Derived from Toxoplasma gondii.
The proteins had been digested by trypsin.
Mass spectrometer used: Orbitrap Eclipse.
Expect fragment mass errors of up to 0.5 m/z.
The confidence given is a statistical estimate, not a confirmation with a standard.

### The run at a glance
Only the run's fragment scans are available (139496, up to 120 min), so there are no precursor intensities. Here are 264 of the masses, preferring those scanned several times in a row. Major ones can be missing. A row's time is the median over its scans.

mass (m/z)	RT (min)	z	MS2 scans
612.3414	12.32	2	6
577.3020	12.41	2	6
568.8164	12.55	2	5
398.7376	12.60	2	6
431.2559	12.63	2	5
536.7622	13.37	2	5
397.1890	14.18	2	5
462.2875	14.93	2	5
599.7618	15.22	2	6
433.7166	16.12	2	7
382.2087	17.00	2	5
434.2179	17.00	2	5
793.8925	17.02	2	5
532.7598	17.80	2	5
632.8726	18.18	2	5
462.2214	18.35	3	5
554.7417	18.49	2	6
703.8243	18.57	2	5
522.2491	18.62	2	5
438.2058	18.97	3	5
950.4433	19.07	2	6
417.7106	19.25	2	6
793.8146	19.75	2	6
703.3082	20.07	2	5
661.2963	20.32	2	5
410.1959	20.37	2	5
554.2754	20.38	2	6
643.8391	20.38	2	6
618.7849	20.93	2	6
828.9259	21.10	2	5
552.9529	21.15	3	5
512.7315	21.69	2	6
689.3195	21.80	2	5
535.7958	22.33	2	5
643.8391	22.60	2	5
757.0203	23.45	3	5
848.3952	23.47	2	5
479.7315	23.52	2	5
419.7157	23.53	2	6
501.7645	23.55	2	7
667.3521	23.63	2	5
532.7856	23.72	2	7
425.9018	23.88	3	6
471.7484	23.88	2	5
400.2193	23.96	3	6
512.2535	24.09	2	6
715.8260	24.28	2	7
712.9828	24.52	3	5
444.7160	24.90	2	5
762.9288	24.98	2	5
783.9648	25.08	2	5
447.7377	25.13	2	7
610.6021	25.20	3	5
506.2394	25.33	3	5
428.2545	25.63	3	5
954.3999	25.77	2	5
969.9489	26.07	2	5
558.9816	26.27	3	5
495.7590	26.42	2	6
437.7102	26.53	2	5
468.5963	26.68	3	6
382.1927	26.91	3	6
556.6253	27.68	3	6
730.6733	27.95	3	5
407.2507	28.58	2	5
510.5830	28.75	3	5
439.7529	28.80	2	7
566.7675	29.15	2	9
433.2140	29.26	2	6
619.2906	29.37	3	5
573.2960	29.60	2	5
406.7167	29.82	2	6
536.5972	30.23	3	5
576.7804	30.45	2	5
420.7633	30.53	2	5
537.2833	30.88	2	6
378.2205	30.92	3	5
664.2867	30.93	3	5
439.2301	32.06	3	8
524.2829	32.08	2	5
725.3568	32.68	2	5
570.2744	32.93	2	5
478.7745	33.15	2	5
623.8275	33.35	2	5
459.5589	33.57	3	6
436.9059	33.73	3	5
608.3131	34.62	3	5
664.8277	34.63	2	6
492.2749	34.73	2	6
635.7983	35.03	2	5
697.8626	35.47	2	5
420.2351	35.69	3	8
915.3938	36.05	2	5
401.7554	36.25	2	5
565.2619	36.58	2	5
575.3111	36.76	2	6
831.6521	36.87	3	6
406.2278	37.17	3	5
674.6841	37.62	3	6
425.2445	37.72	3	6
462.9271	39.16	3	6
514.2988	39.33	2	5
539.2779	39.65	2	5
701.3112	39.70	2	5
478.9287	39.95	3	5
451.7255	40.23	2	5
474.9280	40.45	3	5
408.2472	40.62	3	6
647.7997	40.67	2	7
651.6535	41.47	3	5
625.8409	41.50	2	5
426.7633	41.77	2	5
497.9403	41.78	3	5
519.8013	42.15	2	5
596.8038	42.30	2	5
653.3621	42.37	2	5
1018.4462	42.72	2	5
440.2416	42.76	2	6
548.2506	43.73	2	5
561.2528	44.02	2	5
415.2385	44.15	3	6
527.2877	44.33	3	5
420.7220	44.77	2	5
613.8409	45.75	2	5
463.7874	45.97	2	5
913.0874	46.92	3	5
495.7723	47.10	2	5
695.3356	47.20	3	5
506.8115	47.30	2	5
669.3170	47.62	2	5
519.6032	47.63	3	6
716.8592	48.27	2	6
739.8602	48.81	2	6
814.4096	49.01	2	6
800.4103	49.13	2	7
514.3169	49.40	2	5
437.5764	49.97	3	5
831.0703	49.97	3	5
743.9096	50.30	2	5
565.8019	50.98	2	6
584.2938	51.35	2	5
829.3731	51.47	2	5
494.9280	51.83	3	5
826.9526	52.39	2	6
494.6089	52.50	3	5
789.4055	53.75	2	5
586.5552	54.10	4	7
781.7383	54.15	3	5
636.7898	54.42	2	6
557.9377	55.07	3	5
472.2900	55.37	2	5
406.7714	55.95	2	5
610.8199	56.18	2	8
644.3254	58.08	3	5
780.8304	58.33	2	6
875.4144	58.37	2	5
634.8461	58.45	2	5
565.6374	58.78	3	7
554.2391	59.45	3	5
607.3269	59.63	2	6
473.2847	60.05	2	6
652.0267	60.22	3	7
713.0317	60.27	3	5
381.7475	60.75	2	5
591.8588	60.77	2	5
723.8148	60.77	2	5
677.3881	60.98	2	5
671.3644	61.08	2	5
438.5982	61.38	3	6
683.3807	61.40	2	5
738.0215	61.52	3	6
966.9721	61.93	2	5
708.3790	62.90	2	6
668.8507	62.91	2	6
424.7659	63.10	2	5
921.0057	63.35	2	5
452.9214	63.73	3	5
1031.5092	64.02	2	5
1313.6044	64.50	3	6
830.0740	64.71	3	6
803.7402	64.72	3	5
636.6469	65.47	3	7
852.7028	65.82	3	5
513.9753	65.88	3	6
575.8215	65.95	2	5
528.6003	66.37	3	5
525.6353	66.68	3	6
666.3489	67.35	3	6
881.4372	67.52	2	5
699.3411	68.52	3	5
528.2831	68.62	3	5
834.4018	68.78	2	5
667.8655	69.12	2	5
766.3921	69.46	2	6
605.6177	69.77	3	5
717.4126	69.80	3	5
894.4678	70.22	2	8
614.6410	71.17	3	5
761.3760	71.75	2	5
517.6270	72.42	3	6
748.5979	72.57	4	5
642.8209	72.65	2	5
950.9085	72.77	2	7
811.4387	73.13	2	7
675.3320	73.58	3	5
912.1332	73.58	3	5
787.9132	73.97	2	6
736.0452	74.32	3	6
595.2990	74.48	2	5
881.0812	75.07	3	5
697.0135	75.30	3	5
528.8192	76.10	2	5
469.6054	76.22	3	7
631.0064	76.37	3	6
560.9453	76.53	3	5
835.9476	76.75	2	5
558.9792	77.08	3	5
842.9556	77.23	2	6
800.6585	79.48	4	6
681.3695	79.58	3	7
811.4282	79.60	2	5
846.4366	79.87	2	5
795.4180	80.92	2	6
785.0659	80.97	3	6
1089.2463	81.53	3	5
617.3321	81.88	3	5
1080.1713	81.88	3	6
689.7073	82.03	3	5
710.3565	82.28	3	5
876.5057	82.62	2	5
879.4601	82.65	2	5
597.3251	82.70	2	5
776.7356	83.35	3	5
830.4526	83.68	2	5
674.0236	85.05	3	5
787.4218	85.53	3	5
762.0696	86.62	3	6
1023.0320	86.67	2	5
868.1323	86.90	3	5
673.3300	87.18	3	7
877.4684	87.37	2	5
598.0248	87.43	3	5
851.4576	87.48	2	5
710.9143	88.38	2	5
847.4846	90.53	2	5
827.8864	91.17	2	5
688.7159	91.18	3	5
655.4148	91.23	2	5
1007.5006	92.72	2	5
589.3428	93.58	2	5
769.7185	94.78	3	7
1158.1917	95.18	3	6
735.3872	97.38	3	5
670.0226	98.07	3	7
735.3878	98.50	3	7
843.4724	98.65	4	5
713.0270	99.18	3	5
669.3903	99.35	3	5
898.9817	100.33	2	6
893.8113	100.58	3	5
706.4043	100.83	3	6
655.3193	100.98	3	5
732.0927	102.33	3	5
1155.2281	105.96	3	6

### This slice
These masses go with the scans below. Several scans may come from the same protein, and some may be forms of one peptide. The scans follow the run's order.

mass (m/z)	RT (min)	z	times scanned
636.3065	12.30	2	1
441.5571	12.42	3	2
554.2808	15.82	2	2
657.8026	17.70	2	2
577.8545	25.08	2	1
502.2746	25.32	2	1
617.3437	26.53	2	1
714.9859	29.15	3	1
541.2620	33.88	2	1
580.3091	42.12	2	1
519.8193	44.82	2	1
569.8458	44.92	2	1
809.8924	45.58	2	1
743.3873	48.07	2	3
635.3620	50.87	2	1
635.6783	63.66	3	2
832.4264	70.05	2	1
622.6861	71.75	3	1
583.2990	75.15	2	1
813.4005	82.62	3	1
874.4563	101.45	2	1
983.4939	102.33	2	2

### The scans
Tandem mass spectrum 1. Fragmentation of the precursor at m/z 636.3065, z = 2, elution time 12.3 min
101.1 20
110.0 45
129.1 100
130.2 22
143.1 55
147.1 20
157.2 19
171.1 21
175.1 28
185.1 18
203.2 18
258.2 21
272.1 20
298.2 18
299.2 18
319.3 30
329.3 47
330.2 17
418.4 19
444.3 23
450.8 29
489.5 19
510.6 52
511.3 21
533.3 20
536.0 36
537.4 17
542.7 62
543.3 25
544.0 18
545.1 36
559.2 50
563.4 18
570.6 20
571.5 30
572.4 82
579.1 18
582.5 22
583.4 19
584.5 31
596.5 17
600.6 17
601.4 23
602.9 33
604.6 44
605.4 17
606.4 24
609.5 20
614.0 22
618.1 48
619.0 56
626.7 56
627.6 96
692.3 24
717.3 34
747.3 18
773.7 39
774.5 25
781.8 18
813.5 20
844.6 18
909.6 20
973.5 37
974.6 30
Proposed sequence: AVQEAM[Oxidation]HAVGDK 99%
From: hydroxyacylglutathione hydrolase (TGME49_281630, S8GP63)
Fragment assignments:
| m/z | ion |
|---|---|
| 110.0 | imm(H) |
| 143.1 | a2 |
| 147.1 | y1 |
| 171.1 | b2 |
| 319.3 | y3 |
| 418.4 | y4 |
| 489.5 | y5 |
| 609.5 | y6-NH3 |
| 626.7 | y6 |
| 627.6 | prec-H2O 2+ |
| 773.7 | y7 |
| 774.5 | y7 isotope |
| 844.6 | y8 |
| 973.5 | y9 |

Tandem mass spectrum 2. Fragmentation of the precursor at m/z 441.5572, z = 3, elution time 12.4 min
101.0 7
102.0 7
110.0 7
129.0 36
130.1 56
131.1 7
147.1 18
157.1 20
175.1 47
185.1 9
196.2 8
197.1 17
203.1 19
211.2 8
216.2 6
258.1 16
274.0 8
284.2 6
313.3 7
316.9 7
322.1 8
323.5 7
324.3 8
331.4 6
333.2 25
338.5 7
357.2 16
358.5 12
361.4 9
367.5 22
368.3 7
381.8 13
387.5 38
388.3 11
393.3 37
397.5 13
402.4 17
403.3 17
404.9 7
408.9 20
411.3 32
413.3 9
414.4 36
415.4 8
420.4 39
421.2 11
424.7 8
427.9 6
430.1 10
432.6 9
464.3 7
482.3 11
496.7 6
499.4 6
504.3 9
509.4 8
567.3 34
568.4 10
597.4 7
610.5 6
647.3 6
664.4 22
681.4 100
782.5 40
Proposed sequence: unassigned

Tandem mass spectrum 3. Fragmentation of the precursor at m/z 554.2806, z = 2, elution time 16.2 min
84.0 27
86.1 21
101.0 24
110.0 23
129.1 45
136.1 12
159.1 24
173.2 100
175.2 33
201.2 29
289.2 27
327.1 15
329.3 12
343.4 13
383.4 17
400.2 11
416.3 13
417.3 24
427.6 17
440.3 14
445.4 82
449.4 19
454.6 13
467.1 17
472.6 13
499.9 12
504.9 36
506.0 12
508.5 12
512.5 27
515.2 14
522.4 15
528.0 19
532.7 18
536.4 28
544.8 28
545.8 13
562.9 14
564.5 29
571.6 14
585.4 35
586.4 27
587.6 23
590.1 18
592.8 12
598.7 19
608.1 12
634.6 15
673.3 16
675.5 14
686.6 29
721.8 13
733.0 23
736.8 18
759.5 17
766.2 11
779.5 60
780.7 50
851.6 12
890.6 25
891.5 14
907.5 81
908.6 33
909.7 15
Proposed sequence: TVQSQFQGGR 99%
From: Uncharacterized protein (TGME49_228150, S8F1C5)
Fragment assignments:
| m/z | ion |
|---|---|
| 173.2 | a2 |
| 175.2 | y1 |
| 201.2 | b2 |
| 289.2 | y3 |
| 329.3 | b3 |
| 416.3 | b4 |
| 417.3 | y4 |
| 445.4 | y8-H2O 2+ |
| 564.5 | y5 |
| 673.3 | b6-H2O |
| 779.5 | y7 |
| 907.5 | y8 |
| 908.6 | y8 isotope |

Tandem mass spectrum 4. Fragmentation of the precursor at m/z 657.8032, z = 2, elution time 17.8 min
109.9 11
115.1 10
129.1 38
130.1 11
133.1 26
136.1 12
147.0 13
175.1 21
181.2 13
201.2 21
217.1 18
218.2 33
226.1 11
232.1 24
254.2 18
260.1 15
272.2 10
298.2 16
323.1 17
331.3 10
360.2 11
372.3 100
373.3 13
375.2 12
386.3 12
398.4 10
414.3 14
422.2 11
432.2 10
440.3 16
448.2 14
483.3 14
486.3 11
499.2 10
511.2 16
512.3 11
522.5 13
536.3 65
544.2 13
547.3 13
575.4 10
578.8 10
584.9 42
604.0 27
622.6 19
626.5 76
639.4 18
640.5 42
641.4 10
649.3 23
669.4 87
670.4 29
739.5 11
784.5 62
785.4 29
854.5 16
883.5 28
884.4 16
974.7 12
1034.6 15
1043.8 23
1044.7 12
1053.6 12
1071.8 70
Proposed sequence: EAAC[Carbamidomethyl]VDPAEPQK 99%
From: hydroxyacylglutathione hydrolase (TGME49_281630, S8GP63)
Fragment assignments:
| m/z | ion |
|---|---|
| 129.1 | y1-H2O |
| 147.0 | y1 |
| 201.2 | b2 |
| 254.2 | b3-H2O |
| 272.2 | b3 |
| 372.3 | y3 |
| 373.3 | y3 isotope |
| 414.3 | b4-H2O |
| 432.2 | b4 |
| 522.5 | y9 2+ |
| 669.4 | y6 |
| 670.4 | y6 isotope |
| 784.5 | y7 |
| 785.4 | y7 isotope |
| 883.5 | y8 |
| 884.4 | y8 isotope |

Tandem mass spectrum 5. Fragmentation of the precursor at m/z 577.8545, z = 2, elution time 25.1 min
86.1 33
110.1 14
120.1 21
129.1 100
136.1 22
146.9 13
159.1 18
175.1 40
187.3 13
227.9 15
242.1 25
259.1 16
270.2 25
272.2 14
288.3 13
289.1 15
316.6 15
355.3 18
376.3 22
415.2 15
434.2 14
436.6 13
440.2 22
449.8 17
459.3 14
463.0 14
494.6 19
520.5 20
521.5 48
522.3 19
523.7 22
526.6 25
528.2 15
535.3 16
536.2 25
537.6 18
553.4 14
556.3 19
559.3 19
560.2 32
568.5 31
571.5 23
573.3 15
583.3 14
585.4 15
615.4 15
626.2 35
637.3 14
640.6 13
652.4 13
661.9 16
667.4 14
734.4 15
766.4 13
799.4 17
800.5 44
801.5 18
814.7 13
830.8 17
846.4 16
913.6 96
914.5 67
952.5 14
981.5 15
Proposed sequence: LKLNAAQQLR 75%; alternatively something else 25%
From: Transmembrane protein (TGME49_310235, S8EYJ9), if the peptide is right
Fragment assignments:
| m/z | ion |
|---|---|
| 175.1 | y1 |
| 242.1 | b2 |
| 270.2 | y2-H2O |
| 288.3 | y2 |
| 355.3 | b3 |
| 521.5 | y9 2+ |
| 568.5 | prec-H2O 2+ |
| 615.4 | y5 |
| 800.5 | y7 |
| 801.5 | y7 isotope |
| 913.6 | y8 |
| 914.5 | y8 isotope |

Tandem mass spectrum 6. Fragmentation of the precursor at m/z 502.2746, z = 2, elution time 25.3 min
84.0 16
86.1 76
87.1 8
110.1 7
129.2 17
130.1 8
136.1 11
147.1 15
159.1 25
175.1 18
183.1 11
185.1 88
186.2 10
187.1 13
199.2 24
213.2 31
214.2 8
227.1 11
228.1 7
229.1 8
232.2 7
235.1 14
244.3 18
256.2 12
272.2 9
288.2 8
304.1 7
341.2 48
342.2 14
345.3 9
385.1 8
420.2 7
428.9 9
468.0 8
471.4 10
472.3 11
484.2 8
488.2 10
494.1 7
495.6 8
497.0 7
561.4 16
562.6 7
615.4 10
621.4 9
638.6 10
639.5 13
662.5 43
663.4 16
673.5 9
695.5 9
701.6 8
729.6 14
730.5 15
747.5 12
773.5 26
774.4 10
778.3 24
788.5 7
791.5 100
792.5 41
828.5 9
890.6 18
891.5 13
Proposed sequence: LVETSELGR 95%
From: Transmembrane protein (TGME49_249300, A0A125YX11)
Fragment assignments:
| m/z | ion |
|---|---|
| 175.1 | y1 |
| 185.1 | a2 |
| 213.2 | b2 |
| 232.2 | y2 |
| 342.2 | b3 |
| 345.3 | y3 |
| 561.4 | y5 |
| 662.5 | y6 |
| 663.4 | y6 isotope |
| 791.5 | y7 |
| 792.5 | y7 isotope |
| 890.6 | y8 |
| 891.5 | y8 isotope |

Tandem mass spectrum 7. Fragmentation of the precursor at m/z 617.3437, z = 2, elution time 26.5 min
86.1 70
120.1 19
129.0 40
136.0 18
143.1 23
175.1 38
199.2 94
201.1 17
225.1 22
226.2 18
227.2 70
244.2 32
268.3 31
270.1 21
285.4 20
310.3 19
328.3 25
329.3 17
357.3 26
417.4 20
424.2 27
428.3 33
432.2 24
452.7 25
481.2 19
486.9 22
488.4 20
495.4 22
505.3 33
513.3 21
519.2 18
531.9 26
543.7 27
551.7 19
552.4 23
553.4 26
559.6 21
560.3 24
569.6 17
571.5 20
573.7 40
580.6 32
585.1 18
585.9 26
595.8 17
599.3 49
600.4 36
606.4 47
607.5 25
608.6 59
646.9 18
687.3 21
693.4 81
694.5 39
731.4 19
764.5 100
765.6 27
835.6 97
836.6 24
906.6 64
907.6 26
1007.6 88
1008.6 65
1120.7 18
Proposed sequence: ILTAAASSSVASR 99%
From: VPS9 domain-containing protein (TGME49_281570, S8F6M5)
Fragment assignments:
| m/z | ion |
|---|---|
| 175.1 | y1 |
| 199.2 | a2 |
| 227.2 | b2 |
| 310.3 | b3-H2O |
| 328.3 | b3 |
| 432.2 | y4 |
| 519.2 | y5 |
| 606.4 | y6 |
| 607.5 | y6 isotope |
| 608.6 | prec-H2O 2+ |
| 693.4 | y7 |
| 694.5 | y7 isotope |
| 764.5 | y8 |
| 765.6 | y8 isotope |
| 835.6 | y9 |
| 836.6 | y9 isotope |
| 906.6 | y10 |
| 907.6 | y10 isotope |
| 1007.6 | y11 |
| 1008.6 | y11 isotope |
| 1120.7 | y12 |

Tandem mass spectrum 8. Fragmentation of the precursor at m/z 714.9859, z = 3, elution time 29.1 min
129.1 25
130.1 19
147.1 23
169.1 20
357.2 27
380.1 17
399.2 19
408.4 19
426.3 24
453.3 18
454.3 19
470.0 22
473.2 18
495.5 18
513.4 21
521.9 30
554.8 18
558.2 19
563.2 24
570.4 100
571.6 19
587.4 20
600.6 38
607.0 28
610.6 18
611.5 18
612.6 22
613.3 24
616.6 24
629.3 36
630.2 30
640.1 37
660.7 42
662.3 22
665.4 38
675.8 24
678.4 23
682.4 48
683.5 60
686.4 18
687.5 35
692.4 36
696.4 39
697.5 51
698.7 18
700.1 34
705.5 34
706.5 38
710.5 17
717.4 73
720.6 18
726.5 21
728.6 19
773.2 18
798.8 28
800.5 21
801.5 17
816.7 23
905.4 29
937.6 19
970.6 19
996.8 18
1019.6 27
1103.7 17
Proposed sequence: NC[Carbamidomethyl]GM[Oxidation]SHGSTAPGGPVFGSPPGR 90%
From: Uncharacterized protein (TGME49_228150, S8F1C5)
Fragment assignments:
| m/z | ion |
|---|---|
| 408.4 | y4-H2O |
| 426.3 | y4 |
| 513.4 | y5 |
| 563.2 | y12 2+ |
| 570.4 | y6 |
| 587.4 | b12 2+ |
| 607.0 | b13-H2O 2+ |
| 692.4 | y15 2+ |
| 717.4 | y7 |
| 816.7 | y8 |
| 970.6 | y10 |
| 1019.6 | b10 |

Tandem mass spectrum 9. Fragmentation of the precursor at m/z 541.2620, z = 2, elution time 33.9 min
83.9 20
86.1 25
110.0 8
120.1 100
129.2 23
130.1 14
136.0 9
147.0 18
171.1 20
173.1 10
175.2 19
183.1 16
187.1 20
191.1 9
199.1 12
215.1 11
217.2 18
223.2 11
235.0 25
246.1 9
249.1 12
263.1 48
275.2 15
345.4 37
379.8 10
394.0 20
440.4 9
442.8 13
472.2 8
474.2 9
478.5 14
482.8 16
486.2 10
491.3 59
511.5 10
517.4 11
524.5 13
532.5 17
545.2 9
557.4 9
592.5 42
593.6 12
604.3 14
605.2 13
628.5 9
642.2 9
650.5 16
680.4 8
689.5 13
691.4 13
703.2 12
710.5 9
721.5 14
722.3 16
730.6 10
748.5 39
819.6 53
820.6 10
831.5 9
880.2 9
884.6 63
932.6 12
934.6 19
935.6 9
Proposed sequence: FDAGSLSEAGK 99%
From: Uncharacterized protein (TGME49_228150, S8F1C5)
Fragment assignments:
| m/z | ion |
|---|---|
| 86.1 | imm(L/I) |
| 129.2 | y1-H2O |
| 147.0 | y1 |
| 235.0 | a2 |
| 263.1 | b2 |
| 275.2 | y3 |
| 491.3 | y5 |
| 532.5 | prec-H2O 2+ |
| 604.3 | y6 |
| 691.4 | y7 |
| 748.5 | y8 |
| 819.6 | y9 |
| 820.6 | y9 isotope |
| 934.6 | y10 |

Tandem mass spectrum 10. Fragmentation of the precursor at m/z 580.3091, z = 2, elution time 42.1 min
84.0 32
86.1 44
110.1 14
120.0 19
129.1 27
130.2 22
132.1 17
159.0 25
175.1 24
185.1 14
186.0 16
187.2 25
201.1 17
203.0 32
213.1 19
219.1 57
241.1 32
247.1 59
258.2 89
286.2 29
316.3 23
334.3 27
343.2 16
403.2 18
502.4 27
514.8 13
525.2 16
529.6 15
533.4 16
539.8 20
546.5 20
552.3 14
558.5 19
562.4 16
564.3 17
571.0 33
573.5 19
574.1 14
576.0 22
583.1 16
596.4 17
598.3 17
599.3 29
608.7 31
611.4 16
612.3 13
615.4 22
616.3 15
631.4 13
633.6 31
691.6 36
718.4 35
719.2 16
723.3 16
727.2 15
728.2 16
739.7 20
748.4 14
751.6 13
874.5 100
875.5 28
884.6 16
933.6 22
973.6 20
Proposed sequence: WVGVSEVANAK 99%
From: Uncharacterized protein (TGME49_228150, S8F1C5)
Fragment assignments:
| m/z | ion |
|---|---|
| 129.1 | y1-H2O |
| 258.2 | a2 |
| 286.2 | b2 |
| 316.3 | y6 2+ |
| 343.2 | b3 |
| 403.2 | y4 |
| 502.4 | y5 |
| 571.0 | prec-H2O 2+ |
| 631.4 | y6 |
| 718.4 | y7 |
| 719.2 | y7 isotope |
| 874.5 | y9 |
| 875.5 | y9 isotope |
| 973.6 | y10 |

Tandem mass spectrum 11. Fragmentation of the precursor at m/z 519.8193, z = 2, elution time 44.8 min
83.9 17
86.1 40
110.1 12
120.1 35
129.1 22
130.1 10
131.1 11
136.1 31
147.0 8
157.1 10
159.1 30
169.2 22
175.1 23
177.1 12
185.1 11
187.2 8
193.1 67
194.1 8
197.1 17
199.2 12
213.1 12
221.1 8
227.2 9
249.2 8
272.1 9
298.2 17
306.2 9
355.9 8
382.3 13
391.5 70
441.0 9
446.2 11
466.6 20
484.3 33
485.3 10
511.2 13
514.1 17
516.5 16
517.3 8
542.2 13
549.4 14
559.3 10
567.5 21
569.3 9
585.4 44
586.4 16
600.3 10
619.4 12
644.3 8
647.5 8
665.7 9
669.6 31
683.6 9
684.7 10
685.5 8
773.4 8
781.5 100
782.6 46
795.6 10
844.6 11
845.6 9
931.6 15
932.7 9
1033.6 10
Proposed sequence: SAVPVTPVLR 99%
From: Uncharacterized protein (TGME49_228150, S8F1C5)
Fragment assignments:
| m/z | ion |
|---|---|
| 86.1 | imm(L/I) |
| 131.1 | a2 |
| 157.1 | y1-H2O |
| 159.1 | b2 |
| 175.1 | y1 |
| 391.5 | y7 2+ |
| 441.0 | y8 2+ |
| 484.3 | y4 |
| 485.3 | y4 isotope |
| 585.4 | y5 |
| 586.4 | y5 isotope |
| 781.5 | y7 |
| 782.6 | y7 isotope |

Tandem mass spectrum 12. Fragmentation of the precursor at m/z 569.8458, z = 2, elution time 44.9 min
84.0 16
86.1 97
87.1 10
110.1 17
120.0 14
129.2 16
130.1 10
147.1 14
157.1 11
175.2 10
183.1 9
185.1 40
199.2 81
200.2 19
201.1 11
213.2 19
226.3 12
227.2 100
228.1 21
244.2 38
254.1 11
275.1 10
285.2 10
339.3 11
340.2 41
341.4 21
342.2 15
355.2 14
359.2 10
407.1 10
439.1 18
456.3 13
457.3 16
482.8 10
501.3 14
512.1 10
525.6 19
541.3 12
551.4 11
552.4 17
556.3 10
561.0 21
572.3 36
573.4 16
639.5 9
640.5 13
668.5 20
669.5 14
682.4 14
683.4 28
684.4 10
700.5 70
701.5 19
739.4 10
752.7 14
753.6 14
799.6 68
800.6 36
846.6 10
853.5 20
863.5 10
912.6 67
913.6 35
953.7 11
Proposed sequence: LLLVQAEQPK 99%
From: Tic22-like family protein (TGME49_286050, S8FBL1)
Fragment assignments:
| m/z | ion |
|---|---|
| 129.2 | y1-H2O |
| 147.1 | y1 |
| 199.2 | a2 |
| 227.2 | b2 |
| 244.2 | y2 |
| 340.2 | b3 |
| 355.2 | y3-NH3 |
| 501.3 | y4 |
| 561.0 | prec-H2O 2+ |
| 572.3 | y5 |
| 573.4 | y5 isotope |
| 700.5 | y6 |
| 701.5 | y6 isotope |
| 799.6 | y7 |
| 800.6 | y7 isotope |
| 912.6 | y8 |
| 913.6 | y8 isotope |

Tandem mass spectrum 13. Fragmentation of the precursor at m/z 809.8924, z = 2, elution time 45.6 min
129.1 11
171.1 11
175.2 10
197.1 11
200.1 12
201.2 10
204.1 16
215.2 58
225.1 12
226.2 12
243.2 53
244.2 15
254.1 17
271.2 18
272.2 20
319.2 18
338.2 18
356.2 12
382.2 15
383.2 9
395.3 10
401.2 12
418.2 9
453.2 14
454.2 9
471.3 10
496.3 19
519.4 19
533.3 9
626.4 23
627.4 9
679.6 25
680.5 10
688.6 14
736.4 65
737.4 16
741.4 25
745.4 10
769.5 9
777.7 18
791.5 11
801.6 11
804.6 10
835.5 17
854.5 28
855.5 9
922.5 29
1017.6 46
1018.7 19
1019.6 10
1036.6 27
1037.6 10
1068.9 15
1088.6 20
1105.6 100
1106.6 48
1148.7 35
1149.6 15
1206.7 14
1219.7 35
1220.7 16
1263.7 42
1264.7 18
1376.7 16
Proposed sequence: unassigned

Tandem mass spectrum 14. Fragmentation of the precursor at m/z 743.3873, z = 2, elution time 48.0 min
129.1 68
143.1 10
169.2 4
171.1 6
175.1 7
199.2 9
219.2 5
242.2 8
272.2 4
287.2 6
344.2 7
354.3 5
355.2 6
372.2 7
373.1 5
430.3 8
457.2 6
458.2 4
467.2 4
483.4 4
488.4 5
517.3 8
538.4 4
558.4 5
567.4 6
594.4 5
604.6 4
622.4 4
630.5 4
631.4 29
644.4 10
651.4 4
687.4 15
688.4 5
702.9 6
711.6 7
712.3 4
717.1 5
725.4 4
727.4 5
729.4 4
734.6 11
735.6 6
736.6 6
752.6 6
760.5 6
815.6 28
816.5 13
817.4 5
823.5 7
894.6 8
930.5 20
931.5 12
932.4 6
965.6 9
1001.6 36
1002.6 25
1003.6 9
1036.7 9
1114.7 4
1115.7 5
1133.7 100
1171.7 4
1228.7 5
Proposed sequence: GLSGGIADGAGLSGPTR 99%
From: Uncharacterized protein (TGME49_228150, S8F1C5)
Fragment assignments:
| m/z | ion |
|---|---|
| 143.1 | a2 |
| 171.1 | b2 |
| 175.1 | y1 |
| 287.2 | a4 |
| 344.2 | a5 |
| 354.3 | b5-H2O |
| 372.2 | b5 |
| 430.3 | y4 |
| 467.2 | b6-H2O |
| 517.3 | y5 |
| 538.4 | b7-H2O |
| 630.5 | y6 |
| 687.4 | y7 |
| 688.4 | y7 isotope |
| 734.6 | prec-H2O 2+ |
| 815.6 | y9 |
| 816.5 | y9 isotope |
| 930.5 | y10 |
| 931.5 | y10 isotope |
| 1001.6 | y11 |
| 1002.6 | y11 isotope |
| 1114.7 | y12 |
| 1171.7 | y13 |
| 1228.7 | y14 |

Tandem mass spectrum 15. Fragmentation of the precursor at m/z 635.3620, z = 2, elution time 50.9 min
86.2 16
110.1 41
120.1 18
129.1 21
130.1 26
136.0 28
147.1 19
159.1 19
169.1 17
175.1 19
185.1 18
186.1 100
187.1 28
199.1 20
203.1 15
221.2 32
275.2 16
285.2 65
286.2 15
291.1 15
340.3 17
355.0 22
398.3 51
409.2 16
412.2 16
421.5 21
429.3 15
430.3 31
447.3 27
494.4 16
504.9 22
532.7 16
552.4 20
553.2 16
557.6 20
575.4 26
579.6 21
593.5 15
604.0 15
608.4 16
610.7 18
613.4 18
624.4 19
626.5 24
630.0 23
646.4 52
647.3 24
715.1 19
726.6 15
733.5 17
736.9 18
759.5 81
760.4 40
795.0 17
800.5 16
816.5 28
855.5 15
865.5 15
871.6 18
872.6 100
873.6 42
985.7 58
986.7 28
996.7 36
Proposed sequence: ANVLLLAQQGDK 99%
From: Transmembrane protein (TGME49_249300, A0A125YX11)
Fragment assignments:
| m/z | ion |
|---|---|
| 86.2 | imm(L/I) |
| 129.1 | y1-H2O |
| 147.1 | y1 |
| 169.1 | b2-NH3 |
| 186.1 | b2 |
| 285.2 | b3 |
| 398.3 | b4 |
| 429.3 | y4-H2O |
| 447.3 | y4 |
| 494.4 | b5-NH3 |
| 575.4 | y5 |
| 624.4 | b6 |
| 626.5 | prec-H2O 2+ |
| 646.4 | y6 |
| 647.3 | y6 isotope |
| 759.5 | y7 |
| 760.4 | y7 isotope |
| 855.5 | y8-NH3 |
| 872.6 | y8 |
| 873.6 | y8 isotope |
| 985.7 | y9 |
| 986.7 | y9 isotope |

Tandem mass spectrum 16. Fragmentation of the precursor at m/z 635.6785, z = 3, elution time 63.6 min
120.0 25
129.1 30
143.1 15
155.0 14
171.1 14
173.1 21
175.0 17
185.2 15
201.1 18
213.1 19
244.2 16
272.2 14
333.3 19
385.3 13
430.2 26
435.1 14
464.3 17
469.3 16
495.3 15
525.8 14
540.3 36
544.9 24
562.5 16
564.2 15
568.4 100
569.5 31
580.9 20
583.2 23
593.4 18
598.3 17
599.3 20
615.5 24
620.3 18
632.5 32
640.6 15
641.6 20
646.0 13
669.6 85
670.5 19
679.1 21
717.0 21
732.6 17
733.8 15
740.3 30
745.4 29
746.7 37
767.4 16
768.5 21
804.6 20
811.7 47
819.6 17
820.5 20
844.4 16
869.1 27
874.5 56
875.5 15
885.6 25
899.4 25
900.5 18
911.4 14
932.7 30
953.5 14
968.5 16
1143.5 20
Proposed sequence: RAGGLIPPGLVEAEDSAPR 99%
From: Uncharacterized protein (TGME49_228150, S8F1C5)
Fragment assignments:
| m/z | ion |
|---|---|
| 129.1 | a1 |
| 143.1 | b3 2+ |
| 175.0 | y1 |
| 272.2 | y2 |
| 333.3 | b7 2+ |
| 430.2 | y4 |
| 568.4 | b6 |
| 569.5 | b6 isotope |
| 580.9 | b12 2+ |
| 669.6 | y13 2+ |
| 745.4 | y7 |
| 819.6 | b9 |
| 874.5 | y8 |
| 875.5 | y8 isotope |
| 932.7 | b10 |
| 1143.5 | y11 |

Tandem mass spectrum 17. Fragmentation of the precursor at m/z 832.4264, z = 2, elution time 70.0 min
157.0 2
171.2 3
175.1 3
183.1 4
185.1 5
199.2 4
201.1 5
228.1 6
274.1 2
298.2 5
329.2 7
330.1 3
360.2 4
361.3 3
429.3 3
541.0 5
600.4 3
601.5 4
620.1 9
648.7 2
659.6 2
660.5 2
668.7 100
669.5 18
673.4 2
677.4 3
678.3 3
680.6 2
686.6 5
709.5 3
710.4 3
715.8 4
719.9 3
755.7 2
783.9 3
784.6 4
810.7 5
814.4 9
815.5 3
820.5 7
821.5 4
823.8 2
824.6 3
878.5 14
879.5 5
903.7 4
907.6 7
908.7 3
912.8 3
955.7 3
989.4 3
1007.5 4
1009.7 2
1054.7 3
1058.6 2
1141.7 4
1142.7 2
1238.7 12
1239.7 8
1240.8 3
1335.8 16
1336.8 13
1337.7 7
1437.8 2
Proposed sequence: GAVTPPSFSPASLYNR 99%
From: Uncharacterized protein (TGME49_228150, S8F1C5)
Fragment assignments:
| m/z | ion |
|---|---|
| 175.1 | y1 |
| 228.1 | b3 |
| 329.2 | b4 |
| 620.1 | y11 2+ |
| 668.7 | y12 2+ |
| 820.5 | y7 |
| 821.5 | y7 isotope |
| 907.6 | y8 |
| 908.7 | y8 isotope |
| 1054.7 | y9 |
| 1141.7 | y10 |
| 1142.7 | y10 isotope |
| 1238.7 | y11 |
| 1239.7 | y11 isotope |
| 1335.8 | y12 |
| 1336.8 | y12 isotope |

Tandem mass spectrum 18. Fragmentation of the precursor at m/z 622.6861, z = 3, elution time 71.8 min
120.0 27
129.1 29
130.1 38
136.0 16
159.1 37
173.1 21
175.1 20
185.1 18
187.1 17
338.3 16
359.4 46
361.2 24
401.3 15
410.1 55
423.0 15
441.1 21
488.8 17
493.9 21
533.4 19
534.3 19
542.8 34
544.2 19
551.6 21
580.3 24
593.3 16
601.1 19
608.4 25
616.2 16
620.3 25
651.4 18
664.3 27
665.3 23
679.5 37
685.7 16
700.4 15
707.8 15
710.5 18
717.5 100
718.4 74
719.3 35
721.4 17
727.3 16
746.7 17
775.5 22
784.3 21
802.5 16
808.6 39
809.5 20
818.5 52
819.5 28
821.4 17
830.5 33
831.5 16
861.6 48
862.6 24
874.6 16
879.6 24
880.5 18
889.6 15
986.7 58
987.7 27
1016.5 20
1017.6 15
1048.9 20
Proposed sequence: RVGLPGVEAPAPQLTFGR with an M+1 precursor 99%
From: Uncharacterized protein (TGME49_228150, S8F1C5)
Fragment assignments:
| m/z | ion |
|---|---|
| 120.0 | imm(F) |
| 175.1 | y1 |
| 361.2 | y3-H2O or y6 2+ |
| 410.1 | y7 2+ |
| 488.8 | b10 2+ |
| 493.9 | y9 2+ |
| 580.3 | b6 |
| 593.3 | y5 |
| 679.5 | b7 |
| 721.4 | y6 |
| 808.6 | b8 |
| 809.5 | b8 isotope |
| 818.5 | y7 |
| 819.5 | y7 isotope |
| 861.6 | b9-H2O |
| 862.6 | b9-H2O isotope |
| 879.6 | b9 |
| 880.5 | b9 isotope |
| 889.6 | y8 |
| 986.7 | y9 |
| 987.7 | y9 isotope |

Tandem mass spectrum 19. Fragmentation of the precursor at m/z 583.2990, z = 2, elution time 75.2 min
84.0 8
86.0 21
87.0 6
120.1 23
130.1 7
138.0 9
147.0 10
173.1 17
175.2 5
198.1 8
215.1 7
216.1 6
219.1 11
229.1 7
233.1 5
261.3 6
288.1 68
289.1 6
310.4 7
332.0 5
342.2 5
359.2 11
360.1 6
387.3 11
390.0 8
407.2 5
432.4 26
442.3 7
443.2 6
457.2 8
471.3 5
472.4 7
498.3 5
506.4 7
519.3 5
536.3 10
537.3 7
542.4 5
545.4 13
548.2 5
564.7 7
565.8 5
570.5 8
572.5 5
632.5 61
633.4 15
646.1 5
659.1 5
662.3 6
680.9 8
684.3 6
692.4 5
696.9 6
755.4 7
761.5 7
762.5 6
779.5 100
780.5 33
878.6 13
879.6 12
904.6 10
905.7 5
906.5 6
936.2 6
Proposed sequence: DGDVFSLGSLR 99%
From: hydroxyacylglutathione hydrolase (TGME49_281630, S8GP63)
Fragment assignments:
| m/z | ion |
|---|---|
| 86.0 | imm(L/I) |
| 120.1 | imm(F) |
| 173.1 | b2 |
| 175.2 | y1 |
| 288.1 | b3 |
| 359.2 | a4 |
| 387.3 | b4 |
| 432.4 | y4 |
| 545.4 | y5 |
| 632.5 | y6 |
| 633.4 | y6 isotope |
| 761.5 | y7-H2O |
| 779.5 | y7 |
| 780.5 | y7 isotope |
| 878.6 | y8 |

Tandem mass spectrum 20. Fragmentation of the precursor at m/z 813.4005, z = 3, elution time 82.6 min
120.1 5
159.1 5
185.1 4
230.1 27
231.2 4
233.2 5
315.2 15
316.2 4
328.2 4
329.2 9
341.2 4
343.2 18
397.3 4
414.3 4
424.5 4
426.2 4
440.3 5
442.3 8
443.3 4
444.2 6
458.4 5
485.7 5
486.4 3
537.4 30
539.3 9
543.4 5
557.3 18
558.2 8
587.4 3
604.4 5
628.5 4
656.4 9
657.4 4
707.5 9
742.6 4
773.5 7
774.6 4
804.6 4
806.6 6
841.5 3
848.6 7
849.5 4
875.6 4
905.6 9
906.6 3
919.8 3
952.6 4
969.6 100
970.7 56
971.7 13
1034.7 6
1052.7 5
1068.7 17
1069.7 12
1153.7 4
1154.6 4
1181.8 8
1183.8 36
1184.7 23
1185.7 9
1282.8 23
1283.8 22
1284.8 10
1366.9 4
Proposed sequence: DGVNKDLVESDITFGPFSTSPGR 90%
From: Uncharacterized protein (TGME49_228150, S8F1C5)
Fragment assignments:
| m/z | ion |
|---|---|
| 120.1 | imm(F) |
| 315.2 | b6 2+ |
| 329.2 | y3 |
| 604.4 | y6 |
| 742.6 | b7 |
| 841.5 | b8 |
| 848.6 | y8 |
| 849.5 | y8 isotope |
| 905.6 | y9 |
| 906.6 | y9 isotope |
| 1034.7 | y10-H2O |
| 1052.7 | y10 |
| 1153.7 | y11 |

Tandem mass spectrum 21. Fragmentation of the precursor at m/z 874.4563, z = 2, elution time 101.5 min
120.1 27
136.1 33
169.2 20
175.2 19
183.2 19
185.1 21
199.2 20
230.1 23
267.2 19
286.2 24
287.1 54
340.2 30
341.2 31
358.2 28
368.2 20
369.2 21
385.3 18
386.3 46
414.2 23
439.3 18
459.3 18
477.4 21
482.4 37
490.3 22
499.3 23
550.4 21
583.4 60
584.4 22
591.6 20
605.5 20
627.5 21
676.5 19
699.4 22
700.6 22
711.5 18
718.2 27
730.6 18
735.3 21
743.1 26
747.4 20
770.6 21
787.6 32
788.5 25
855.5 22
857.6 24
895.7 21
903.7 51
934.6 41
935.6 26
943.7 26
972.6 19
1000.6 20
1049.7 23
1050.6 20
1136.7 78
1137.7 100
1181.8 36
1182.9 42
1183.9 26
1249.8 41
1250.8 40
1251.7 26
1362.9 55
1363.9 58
Proposed sequence: DNGVLISDFGFPTPLR 99%
From: VPS9 domain-containing protein (TGME49_281570, S8F6M5)
Fragment assignments:
| m/z | ion |
|---|---|
| 120.1 | imm(F) |
| 175.2 | y1 |
| 230.1 | b2 |
| 287.1 | b3 |
| 358.2 | a4 |
| 369.2 | b4-NH3 |
| 385.3 | y3 |
| 386.3 | b4 |
| 499.3 | b5 |
| 583.4 | y5 |
| 699.4 | b7 |
| 730.6 | y6 |
| 770.6 | y7-NH3 |
| 787.6 | y7 |
| 934.6 | y8 |
| 935.6 | y8 isotope |
| 1000.6 | b10-H2O |
| 1049.7 | y9 |
| 1136.7 | y10 |
| 1249.8 | y11 |
| 1250.8 | y11 isotope |
| 1362.9 | y12 |

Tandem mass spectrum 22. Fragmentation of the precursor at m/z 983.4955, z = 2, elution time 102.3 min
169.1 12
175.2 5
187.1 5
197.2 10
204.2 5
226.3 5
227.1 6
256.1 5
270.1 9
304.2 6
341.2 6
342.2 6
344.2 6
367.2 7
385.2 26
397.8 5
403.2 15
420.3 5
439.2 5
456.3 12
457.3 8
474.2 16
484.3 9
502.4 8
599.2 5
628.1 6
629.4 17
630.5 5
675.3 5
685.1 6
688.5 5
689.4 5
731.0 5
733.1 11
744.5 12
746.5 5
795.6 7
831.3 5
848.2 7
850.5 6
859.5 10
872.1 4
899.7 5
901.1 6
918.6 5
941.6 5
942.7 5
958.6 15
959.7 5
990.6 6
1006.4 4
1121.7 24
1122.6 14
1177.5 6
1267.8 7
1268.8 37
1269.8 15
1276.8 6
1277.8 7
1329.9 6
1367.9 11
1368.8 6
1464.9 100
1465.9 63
Proposed sequence: EGTDVPVFYVDDLLVER 99%
From: Tic22-like family protein (TGME49_286050, S8FBL1)
Fragment assignments:
| m/z | ion |
|---|---|
| 169.1 | b2-H2O |
| 175.2 | y1 |
| 187.1 | b2 |
| 270.1 | b3-H2O |
| 304.2 | y2 |
| 385.2 | b4-H2O |
| 403.2 | b4 |
| 474.2 | a5 |
| 484.3 | b5-H2O |
| 502.4 | b5 |
| 629.4 | y5 |
| 630.5 | y5 isotope |
| 733.1 | y12 2+ |
| 744.5 | y6 |
| 859.5 | y7 |
| 941.6 | y8-NH3 |
| 958.6 | y8 |
| 959.7 | y8 isotope |
| 990.6 | b9-H2O |
| 1121.7 | y9 |
| 1122.6 | y9 isotope |
| 1268.8 | y10 |
| 1269.8 | y10 isotope |
| 1367.9 | y11 |
| 1368.8 | y11 isotope |
| 1464.9 | y12 |
| 1465.9 | y12 isotope |

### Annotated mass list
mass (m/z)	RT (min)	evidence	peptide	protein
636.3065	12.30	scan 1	AVQEAM[Oxidation]HAVGDK	hydroxyacylglutathione hydrolase (S8GP63)
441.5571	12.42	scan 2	no label	-
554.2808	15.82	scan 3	TVQSQFQGGR	Uncharacterized protein (S8F1C5)
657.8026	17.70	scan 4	EAAC[Carbamidomethyl]VDPAEPQK	hydroxyacylglutathione hydrolase (S8GP63)
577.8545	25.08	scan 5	LKLNAAQQLR (uncertain)	Transmembrane protein (S8EYJ9), if the peptide is right
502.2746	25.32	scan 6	LVETSELGR	Transmembrane protein (A0A125YX11)
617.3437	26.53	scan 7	ILTAAASSSVASR	VPS9 domain-containing protein (S8F6M5)
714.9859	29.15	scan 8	NC[Carbamidomethyl]GM[Oxidation]SHGSTAPGGPVFGSPPGR	Uncharacterized protein (S8F1C5)
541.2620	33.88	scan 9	FDAGSLSEAGK	Uncharacterized protein (S8F1C5)
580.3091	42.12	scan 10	WVGVSEVANAK	Uncharacterized protein (S8F1C5)
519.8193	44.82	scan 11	SAVPVTPVLR	Uncharacterized protein (S8F1C5)
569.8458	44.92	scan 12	LLLVQAEQPK	Tic22-like family protein (S8FBL1)
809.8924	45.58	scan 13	no label	-
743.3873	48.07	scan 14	GLSGGIADGAGLSGPTR	Uncharacterized protein (S8F1C5)
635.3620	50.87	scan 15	ANVLLLAQQGDK	Transmembrane protein (A0A125YX11)
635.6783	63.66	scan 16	RAGGLIPPGLVEAEDSAPR	Uncharacterized protein (S8F1C5)
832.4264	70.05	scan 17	GAVTPPSFSPASLYNR	Uncharacterized protein (S8F1C5)
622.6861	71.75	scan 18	RVGLPGVEAPAPQLTFGR with an M+1 precursor	Uncharacterized protein (S8F1C5)
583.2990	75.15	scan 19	DGDVFSLGSLR	hydroxyacylglutathione hydrolase (S8GP63)
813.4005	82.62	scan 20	DGVNKDLVESDITFGPFSTSPGR	Uncharacterized protein (S8F1C5)
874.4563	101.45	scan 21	DNGVLISDFGFPTPLR	VPS9 domain-containing protein (S8F6M5)
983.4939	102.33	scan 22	EGTDVPVFYVDDLLVER	Tic22-like family protein (S8FBL1)

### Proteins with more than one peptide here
- Scans 1, 4 and 19: 3 peptides of hydroxyacylglutathione hydrolase (TGME49_281630, S8GP63). These scans cover residues 215-226, 283-293 and 425-436 of its 450 residues.
- Scans 3, 8, 9, 10, 11, 14, 16, 17, 18 and 20: 10 peptides of Uncharacterized protein (TGME49_228150, S8F1C5). These scans cover residues 172-190, 274-295, 319-344, 592-601, 1428-1438, 1518-1534, 1580-1590, 1635-1657 and 1678-1695 of its 2115 residues.
- Scans 6 and 15: 2 peptides of Transmembrane protein (TGME49_249300, A0A125YX11). These scans cover residues 193-201 and 234-245 of its 311 residues.
- Scans 7 and 21: 2 peptides of VPS9 domain-containing protein (TGME49_281570, S8F6M5). These scans cover residues 19-31 and 93-108 of its 483 residues.
- Scans 12 and 22: 2 peptides of Tic22-like family protein (TGME49_286050, S8FBL1). These scans cover residues 390-406 and 483-492 of its 536 residues.